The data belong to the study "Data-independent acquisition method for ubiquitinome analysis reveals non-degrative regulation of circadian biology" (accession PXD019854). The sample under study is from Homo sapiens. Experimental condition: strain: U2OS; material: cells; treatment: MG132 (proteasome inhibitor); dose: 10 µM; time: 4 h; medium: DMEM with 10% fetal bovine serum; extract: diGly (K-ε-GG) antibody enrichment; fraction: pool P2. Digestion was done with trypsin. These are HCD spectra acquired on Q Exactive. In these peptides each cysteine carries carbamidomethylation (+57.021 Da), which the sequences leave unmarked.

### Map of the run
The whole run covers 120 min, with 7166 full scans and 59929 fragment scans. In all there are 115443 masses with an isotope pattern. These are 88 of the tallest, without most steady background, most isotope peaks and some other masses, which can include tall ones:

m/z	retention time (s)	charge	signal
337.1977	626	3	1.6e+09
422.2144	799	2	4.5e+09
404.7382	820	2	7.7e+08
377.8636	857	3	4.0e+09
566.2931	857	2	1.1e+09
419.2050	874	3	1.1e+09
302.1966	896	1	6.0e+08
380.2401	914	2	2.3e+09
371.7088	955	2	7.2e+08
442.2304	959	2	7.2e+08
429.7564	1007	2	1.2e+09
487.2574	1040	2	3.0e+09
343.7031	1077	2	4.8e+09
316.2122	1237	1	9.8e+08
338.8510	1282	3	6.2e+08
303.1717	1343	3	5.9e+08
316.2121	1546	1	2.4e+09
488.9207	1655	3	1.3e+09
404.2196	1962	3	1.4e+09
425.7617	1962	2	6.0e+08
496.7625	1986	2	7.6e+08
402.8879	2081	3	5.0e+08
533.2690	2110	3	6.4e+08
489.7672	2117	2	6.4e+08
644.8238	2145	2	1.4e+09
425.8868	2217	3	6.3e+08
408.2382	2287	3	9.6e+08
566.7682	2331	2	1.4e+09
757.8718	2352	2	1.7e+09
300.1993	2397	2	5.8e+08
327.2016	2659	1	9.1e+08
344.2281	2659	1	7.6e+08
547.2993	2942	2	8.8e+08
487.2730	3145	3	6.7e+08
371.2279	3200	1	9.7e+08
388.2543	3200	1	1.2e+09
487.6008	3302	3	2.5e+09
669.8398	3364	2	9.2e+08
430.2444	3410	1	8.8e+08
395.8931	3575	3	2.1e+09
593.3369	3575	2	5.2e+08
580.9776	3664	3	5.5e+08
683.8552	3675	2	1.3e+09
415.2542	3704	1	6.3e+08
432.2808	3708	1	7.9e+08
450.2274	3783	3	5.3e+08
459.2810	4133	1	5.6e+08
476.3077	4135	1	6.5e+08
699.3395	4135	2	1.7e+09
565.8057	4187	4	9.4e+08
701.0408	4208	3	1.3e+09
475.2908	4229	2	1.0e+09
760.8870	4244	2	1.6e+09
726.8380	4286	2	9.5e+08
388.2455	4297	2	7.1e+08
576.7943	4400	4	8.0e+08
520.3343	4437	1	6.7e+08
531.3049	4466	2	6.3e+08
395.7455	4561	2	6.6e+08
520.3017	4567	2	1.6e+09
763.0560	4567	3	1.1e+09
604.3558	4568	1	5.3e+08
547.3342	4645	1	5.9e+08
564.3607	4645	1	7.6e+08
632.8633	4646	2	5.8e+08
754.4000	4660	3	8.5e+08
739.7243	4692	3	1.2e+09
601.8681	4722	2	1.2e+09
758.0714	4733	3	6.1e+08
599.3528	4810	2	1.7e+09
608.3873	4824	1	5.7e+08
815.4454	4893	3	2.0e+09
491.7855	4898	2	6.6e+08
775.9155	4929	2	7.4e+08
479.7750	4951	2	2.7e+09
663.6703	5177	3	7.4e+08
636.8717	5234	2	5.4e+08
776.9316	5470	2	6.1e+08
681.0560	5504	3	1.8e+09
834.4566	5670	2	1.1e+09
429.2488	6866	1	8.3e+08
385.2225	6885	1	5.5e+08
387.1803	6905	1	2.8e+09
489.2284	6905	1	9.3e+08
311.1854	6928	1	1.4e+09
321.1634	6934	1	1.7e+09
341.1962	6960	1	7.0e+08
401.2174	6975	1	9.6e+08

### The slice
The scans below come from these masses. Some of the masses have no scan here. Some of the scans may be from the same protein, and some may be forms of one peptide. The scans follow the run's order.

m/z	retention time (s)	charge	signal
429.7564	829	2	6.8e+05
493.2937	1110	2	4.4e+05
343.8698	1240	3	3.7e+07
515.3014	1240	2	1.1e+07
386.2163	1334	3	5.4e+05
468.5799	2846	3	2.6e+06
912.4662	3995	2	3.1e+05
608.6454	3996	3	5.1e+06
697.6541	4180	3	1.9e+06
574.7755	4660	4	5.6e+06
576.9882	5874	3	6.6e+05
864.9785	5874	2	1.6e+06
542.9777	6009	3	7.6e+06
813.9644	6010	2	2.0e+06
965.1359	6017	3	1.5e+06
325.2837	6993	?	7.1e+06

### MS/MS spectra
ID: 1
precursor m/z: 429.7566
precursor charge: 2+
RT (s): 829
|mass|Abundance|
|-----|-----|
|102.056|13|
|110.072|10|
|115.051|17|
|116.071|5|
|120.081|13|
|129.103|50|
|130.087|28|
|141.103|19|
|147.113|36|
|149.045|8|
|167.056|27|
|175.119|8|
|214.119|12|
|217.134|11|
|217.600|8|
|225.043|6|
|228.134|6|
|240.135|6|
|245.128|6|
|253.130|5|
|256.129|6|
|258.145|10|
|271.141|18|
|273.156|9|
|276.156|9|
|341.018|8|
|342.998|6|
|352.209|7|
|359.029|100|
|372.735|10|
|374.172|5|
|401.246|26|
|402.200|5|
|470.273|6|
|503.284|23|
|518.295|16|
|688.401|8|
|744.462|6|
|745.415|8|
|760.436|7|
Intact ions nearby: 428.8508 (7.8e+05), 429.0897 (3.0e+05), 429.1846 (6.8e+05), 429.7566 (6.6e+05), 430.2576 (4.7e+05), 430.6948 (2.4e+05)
Ions assigned:
147.113 → y1
276.156 → y2
503.284 → y4
744.462 → y6
372.735 → y6 2+
401.246 → y7 2+
115.051 → b2
470.273 → b5
129.103 → y1-H2O
130.087 → y1-NH3
258.145 → y2-H2O
102.056 → E immonium
Candidate: GGKINLEK
Probability correct: 90%
Next best: n/a
Protein: 1-phosphatidylinositol 4,5-bisphosphate phosphodiesterase zeta-1 (PLCZ1, Q86YW0)

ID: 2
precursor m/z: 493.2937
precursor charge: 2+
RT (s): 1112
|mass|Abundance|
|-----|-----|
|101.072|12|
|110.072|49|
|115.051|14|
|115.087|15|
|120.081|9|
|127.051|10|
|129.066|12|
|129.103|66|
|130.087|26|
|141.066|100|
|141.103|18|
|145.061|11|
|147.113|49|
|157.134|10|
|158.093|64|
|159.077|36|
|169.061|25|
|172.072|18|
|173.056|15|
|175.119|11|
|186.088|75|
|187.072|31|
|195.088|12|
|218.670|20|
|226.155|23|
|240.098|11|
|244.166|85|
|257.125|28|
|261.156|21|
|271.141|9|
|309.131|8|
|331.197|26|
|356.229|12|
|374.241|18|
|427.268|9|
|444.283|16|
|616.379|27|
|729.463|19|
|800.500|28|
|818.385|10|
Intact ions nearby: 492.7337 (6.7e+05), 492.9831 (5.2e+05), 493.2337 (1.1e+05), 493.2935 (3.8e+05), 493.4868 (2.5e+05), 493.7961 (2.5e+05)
Ions assigned:
147.113 → y1
729.463 → y5
800.500 → y6
186.088 → b2
257.125 → b3
129.103 → y1-H2O
130.087 → y1-NH3
169.061 → b2-NH3
240.098 → b3-NH3
158.093 → a2
Candidate: NAANLIK[GG]K
Probability correct: 55%
Next best: other (45%)
Protein: cGMP-dependent protein kinase 1 (PRKG1, Q13976), if the peptide is right

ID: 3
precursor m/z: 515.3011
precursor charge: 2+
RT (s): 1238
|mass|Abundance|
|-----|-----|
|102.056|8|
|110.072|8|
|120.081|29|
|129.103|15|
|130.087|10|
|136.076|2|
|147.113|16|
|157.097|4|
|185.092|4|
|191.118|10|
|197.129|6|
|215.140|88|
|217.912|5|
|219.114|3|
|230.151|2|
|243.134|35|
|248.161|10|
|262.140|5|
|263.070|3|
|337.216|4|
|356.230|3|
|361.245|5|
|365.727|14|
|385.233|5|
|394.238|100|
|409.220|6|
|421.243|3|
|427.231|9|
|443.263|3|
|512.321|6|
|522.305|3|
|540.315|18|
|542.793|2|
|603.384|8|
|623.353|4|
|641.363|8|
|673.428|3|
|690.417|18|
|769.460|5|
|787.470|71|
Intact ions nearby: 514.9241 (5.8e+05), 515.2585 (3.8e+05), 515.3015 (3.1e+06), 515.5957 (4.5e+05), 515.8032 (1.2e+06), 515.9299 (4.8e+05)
Ions assigned:
147.113 → y1
248.161 → y2
361.245 → y3
603.384 → y4
690.417 → y5
787.470 → y6
394.238 → y6 2+
243.134 → b2
129.103 → y1-H2O
130.087 → y1-NH3
230.151 → y2-H2O
769.460 → y6-H2O
385.233 → y6-H2O 2+
215.140 → a2
157.097 → int(PS-CO)
185.092 → int(PS)
356.230 → int(K[GG]I)
409.220 → int(PSK[GG]-H2O)
427.231 → int(PSK[GG])
443.263 → int(SK[GG]I)
540.315 → int(PSK[GG]I)
641.363 → int(PSK[GG]IT)
102.056 → E immonium
Candidate: LEPSK[GG]ITK
Probability correct: 99%
Next best: n/a
Protein: ATP synthase F(1) complex subunit alpha, mitochondrial (ATP5F1A, P25705)

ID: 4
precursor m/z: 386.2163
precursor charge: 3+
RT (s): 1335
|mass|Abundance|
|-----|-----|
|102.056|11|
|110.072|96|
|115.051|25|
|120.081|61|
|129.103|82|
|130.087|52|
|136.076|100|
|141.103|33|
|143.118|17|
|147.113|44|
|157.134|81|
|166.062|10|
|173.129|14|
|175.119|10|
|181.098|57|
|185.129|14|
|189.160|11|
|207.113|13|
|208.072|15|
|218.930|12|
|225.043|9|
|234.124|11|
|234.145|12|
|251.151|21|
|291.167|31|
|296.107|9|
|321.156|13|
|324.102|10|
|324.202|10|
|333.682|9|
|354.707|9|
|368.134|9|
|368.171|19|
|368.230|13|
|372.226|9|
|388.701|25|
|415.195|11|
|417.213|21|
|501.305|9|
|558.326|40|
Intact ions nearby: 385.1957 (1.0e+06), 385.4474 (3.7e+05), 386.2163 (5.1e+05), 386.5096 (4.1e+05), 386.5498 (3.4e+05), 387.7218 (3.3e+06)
Ions assigned:
147.113 → y1
234.145 → y2
291.167 → y3
501.305 → y5
558.326 → y6
185.129 → b2
129.103 → y1-H2O
130.087 → y1-NH3
157.134 → a2
415.195 → int(DGK[GG])
Candidate: AIDGK[GG]GPIGSK
Probability correct: 99%
Next best: n/a
Protein: ATP synthase F(1) complex subunit alpha, mitochondrial (ATP5F1A, P25705)

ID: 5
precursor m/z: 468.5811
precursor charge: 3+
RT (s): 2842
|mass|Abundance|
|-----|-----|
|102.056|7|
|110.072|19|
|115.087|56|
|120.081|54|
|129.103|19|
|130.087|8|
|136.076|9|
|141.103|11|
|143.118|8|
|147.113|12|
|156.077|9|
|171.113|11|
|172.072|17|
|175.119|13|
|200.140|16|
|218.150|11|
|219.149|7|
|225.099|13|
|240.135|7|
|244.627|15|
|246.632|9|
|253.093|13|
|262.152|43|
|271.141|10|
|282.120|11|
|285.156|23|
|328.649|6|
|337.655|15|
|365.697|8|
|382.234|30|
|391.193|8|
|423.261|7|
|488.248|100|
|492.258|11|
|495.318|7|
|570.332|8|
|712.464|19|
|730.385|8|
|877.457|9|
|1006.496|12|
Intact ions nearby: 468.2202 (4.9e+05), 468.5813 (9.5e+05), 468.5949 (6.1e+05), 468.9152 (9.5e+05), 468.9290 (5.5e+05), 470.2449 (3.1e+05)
Ions assigned:
175.119 → y1
262.152 → y2
391.193 → y3
488.248 → y4
244.627 → y4 2+
730.385 → y5
365.697 → y5 2+
877.457 → y6
1006.496 → y7
171.113 → b2
285.156 → b3
143.118 → a2
172.072 → int(GN)
102.056 → E immonium
120.081 → F immonium
Candidate: LGNIEFK[GG]PESR
Probability correct: 99%
Next best: n/a
Protein: Unconventional myosin-Ib (MYO1B, O43795)

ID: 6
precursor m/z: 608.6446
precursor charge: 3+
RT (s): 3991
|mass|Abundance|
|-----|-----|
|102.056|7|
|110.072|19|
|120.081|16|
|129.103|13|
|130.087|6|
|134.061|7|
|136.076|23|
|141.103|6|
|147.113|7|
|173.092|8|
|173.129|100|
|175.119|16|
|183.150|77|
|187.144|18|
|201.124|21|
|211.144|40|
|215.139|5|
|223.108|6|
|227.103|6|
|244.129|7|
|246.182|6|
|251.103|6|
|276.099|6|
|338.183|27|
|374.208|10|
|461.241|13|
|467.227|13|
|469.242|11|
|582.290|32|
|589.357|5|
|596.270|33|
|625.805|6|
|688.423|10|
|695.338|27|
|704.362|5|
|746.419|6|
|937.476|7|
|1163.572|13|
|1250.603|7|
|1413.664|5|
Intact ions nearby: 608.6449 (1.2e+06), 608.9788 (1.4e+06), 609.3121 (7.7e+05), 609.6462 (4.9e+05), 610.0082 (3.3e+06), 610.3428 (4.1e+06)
Ions assigned:
175.119 → y1
338.183 → y2
467.227 → y3
596.270 → y4
695.338 → y5
937.476 → y6
469.242 → y6 2+
1163.572 → y8
582.290 → y8 2+
1250.603 → y9
625.805 → y9 2+
1413.664 → y10
201.124 → b2
173.129 → a2
183.150 → int(LP-CO)
211.144 → int(LP)
223.108 → int(YS-CO)
227.103 → int(PE)
251.103 → int(YS)
374.208 → int(PIY)
461.241 → int(PIYS)
102.056 → E immonium
136.076 → Y immonium
Candidate: SLPIYSPEK[GG]VEEYR
Probability correct: 99%
Next best: n/a
Protein: Unconventional myosin-Ib (MYO1B, O43795)

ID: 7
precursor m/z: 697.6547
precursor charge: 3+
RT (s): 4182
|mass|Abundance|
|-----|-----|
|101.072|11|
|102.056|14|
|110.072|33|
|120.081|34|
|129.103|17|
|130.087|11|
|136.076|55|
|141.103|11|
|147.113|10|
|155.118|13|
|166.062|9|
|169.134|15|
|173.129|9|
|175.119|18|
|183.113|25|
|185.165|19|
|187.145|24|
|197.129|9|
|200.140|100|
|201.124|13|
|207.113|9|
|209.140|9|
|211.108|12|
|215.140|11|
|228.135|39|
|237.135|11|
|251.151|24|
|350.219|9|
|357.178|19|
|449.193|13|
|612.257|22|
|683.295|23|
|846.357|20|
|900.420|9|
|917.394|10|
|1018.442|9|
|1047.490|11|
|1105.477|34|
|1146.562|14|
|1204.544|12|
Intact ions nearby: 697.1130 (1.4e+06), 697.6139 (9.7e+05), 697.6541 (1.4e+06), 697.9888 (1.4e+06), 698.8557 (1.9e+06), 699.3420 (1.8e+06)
Ions assigned:
175.119 → y1
449.193 → y3
612.257 → y4
683.295 → y5
846.357 → y6
917.394 → y7
1018.442 → y8
1105.477 → y9
1204.544 → y10
228.135 → b2
357.178 → b3
211.108 → b2-NH3
200.140 → a2
209.140 → int(HV-CO)
237.135 → int(HV)
102.056 → E immonium
110.072 → H immonium
120.081 → F immonium
136.076 → Y immonium
Candidate: NLEVFM[Oxidation]HVSTAYAYCNR
Probability correct: 99%
Next best: n/a
Protein: Fatty acyl-CoA reductase 1 (FAR1, Q8WVX9)

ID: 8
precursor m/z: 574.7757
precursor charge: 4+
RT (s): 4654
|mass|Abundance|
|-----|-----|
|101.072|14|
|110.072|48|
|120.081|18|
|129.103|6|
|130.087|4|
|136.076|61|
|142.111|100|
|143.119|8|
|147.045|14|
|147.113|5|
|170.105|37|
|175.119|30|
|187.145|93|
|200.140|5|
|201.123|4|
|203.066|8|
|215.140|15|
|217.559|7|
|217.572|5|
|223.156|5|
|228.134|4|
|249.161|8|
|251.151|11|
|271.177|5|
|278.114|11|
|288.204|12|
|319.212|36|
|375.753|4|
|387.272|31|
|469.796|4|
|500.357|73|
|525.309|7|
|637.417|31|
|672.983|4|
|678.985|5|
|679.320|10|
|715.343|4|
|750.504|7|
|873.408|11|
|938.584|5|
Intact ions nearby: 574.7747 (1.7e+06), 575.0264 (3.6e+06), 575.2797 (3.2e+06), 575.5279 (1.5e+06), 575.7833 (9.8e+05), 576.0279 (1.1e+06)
Ions assigned: none made
Candidate: unidentified

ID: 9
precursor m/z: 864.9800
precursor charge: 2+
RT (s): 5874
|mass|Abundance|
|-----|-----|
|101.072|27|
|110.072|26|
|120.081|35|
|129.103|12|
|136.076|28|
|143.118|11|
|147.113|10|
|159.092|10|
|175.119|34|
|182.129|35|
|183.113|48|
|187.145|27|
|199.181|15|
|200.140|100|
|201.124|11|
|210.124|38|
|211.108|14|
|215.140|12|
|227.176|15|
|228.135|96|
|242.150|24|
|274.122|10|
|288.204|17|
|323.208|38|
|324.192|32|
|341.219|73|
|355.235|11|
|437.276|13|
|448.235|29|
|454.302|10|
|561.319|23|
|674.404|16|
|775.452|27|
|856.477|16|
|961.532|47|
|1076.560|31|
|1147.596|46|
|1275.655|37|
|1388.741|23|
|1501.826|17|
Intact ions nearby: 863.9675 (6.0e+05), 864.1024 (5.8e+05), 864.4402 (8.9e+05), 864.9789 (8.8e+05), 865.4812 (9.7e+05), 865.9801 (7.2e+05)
Ions assigned:
175.119 → y1
288.204 → y2
448.235 → y3
561.319 → y4
674.404 → y5
775.452 → y6
961.532 → y7
1076.560 → y8
1147.596 → y9
1275.655 → y10
1388.741 → y11
1501.826 → y12
228.135 → b2
341.219 → b3
454.302 → b4
210.124 → b2-H2O
211.108 → b2-NH3
323.208 → b3-H2O
324.192 → b3-NH3
437.276 → b4-NH3
101.072 → a1
200.140 → a2
187.145 → int(TL-CO)
199.181 → int(LL-CO)
215.140 → int(TL)
227.176 → int(LL)
242.150 → int(LQ)
274.122 → int(LC)
355.235 → int(LLQ)
159.092 → W immonium
Candidate: QVLLQADWTLLCLR
Probability correct: 99%
Next best: n/a
Protein: Zinc finger protein 579 (ZNF579, Q8NAF0)

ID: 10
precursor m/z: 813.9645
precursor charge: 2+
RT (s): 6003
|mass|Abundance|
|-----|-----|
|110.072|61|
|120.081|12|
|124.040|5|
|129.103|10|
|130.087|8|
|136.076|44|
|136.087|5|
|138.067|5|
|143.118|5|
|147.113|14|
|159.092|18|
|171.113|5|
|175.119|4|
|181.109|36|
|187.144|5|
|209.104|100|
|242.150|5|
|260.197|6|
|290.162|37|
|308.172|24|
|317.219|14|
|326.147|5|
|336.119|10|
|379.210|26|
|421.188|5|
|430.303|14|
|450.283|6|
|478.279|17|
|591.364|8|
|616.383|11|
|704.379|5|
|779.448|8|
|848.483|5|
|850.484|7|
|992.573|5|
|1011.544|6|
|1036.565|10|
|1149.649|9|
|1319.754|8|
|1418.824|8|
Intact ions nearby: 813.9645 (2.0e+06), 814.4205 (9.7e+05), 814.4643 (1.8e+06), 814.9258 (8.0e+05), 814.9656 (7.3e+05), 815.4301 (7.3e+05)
Ions assigned:
147.113 → y1
260.197 → y2
317.219 → y3
430.303 → y4
616.383 → y5
779.448 → y6
850.484 → y7
1036.565 → y8
1149.649 → y9
1319.754 → y11
1418.824 → y12
209.104 → b2
308.172 → b3
379.210 → b4
478.279 → b5
591.364 → b6
848.483 → b8
1011.544 → b9
129.103 → y1-H2O
130.087 → y1-NH3
290.162 → b3-H2O
181.109 → a2
450.283 → a5
143.118 → int(AV-CO)
171.113 → int(AV)
242.150 → int(AVA)
421.188 → int(WAY)
110.072 → H immonium
136.076 → Y immonium
159.092 → W immonium
Candidate: HAVAVIWAYWLGLK
Probability correct: 99%
Next best: n/a
Protein: Unconventional myosin-Ib (MYO1B, O43795)

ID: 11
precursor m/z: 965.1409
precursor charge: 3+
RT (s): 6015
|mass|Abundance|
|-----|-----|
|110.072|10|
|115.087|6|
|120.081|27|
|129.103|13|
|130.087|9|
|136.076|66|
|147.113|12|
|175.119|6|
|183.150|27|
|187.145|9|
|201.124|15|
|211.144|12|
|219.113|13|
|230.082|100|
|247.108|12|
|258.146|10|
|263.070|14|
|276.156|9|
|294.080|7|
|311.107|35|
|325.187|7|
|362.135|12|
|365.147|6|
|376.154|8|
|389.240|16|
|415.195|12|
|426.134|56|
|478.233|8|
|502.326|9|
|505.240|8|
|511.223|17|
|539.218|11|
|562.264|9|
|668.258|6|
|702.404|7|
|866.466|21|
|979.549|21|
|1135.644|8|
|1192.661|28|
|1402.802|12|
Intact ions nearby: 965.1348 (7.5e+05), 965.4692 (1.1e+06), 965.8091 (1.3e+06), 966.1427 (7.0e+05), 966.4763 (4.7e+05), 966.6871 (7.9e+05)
Ions assigned:
147.113 → y1
276.156 → y2
389.240 → y3
502.326 → y4
866.466 → y7
979.549 → y8
1135.644 → y10
1192.661 → y11
1402.802 → y13
311.107 → b2
426.134 → b3
539.218 → b4
668.258 → b5
129.103 → y1-H2O
130.087 → y1-NH3
258.146 → y2-H2O
247.108 → b2-CH4SO
362.135 → b3-CH4SO
511.223 → a4
183.150 → int(PL-CO)
201.124 → int(IS)
211.144 → int(PL)
263.070 → int(M[Oxidation]D)
325.187 → int(PLGG)
365.147 → int(SNY)
376.154 → int(M[Oxidation]DI)
415.195 → int(K[GG]GD)
478.233 → int(ISNY)
505.240 → int(DFK[GG])
562.264 → int(DFK[GG]G)
120.081 → F immonium
136.076 → Y immonium
Candidate: YM[Oxidation]DIEFDFK[GG]GDPLGGVISNYLLEK
Probability correct: 99%
Next best: n/a
Protein: Unconventional myosin-Ib (MYO1B, O43795)

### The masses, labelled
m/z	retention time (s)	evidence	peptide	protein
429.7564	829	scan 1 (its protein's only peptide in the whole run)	GGKINLEK	PLCZ1 (rests on one peptide)
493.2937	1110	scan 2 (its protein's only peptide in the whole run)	NAANLIK[GG]K (uncertain)	PRKG1, if the peptide is right (rests on one peptide)
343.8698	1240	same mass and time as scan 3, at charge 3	LEPSK[GG]ITK	ATP5F1A
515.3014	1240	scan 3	LEPSK[GG]ITK	ATP5F1A
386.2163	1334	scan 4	AIDGK[GG]GPIGSK	ATP5F1A
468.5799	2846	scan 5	LGNIEFK[GG]PESR	MYO1B
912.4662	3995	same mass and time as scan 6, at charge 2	SLPIYSPEK[GG]VEEYR	MYO1B
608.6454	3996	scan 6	SLPIYSPEK[GG]VEEYR	MYO1B
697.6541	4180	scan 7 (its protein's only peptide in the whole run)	NLEVFM[Oxidation]HVSTAYAYCNR	FAR1 (rests on one peptide)
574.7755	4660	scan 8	unassigned	-
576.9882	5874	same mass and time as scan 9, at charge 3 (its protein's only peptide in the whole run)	QVLLQADWTLLCLR	ZNF579 (rests on one peptide)
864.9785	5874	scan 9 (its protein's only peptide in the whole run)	QVLLQADWTLLCLR	ZNF579 (rests on one peptide)
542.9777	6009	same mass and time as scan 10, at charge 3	HAVAVIWAYWLGLK	MYO1B
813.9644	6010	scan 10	HAVAVIWAYWLGLK	MYO1B
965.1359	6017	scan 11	YM[Oxidation]DIEFDFK[GG]GDPLGGVISNYLLEK	MYO1B
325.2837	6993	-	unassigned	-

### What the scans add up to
- Scans 3 and 4: 2 peptides of ATP synthase F(1) complex subunit alpha, mitochondrial (ATP5F1A, P25705). These scans cover residues 157-167 and 499-506 of its 553 residues.
- Scans 5, 6, 10 and 11: 4 peptides of Unconventional myosin-Ib (MYO1B, O43795). These scans cover residues 60-73, 169-192, 281-291 and 839-852 of its 1136 residues.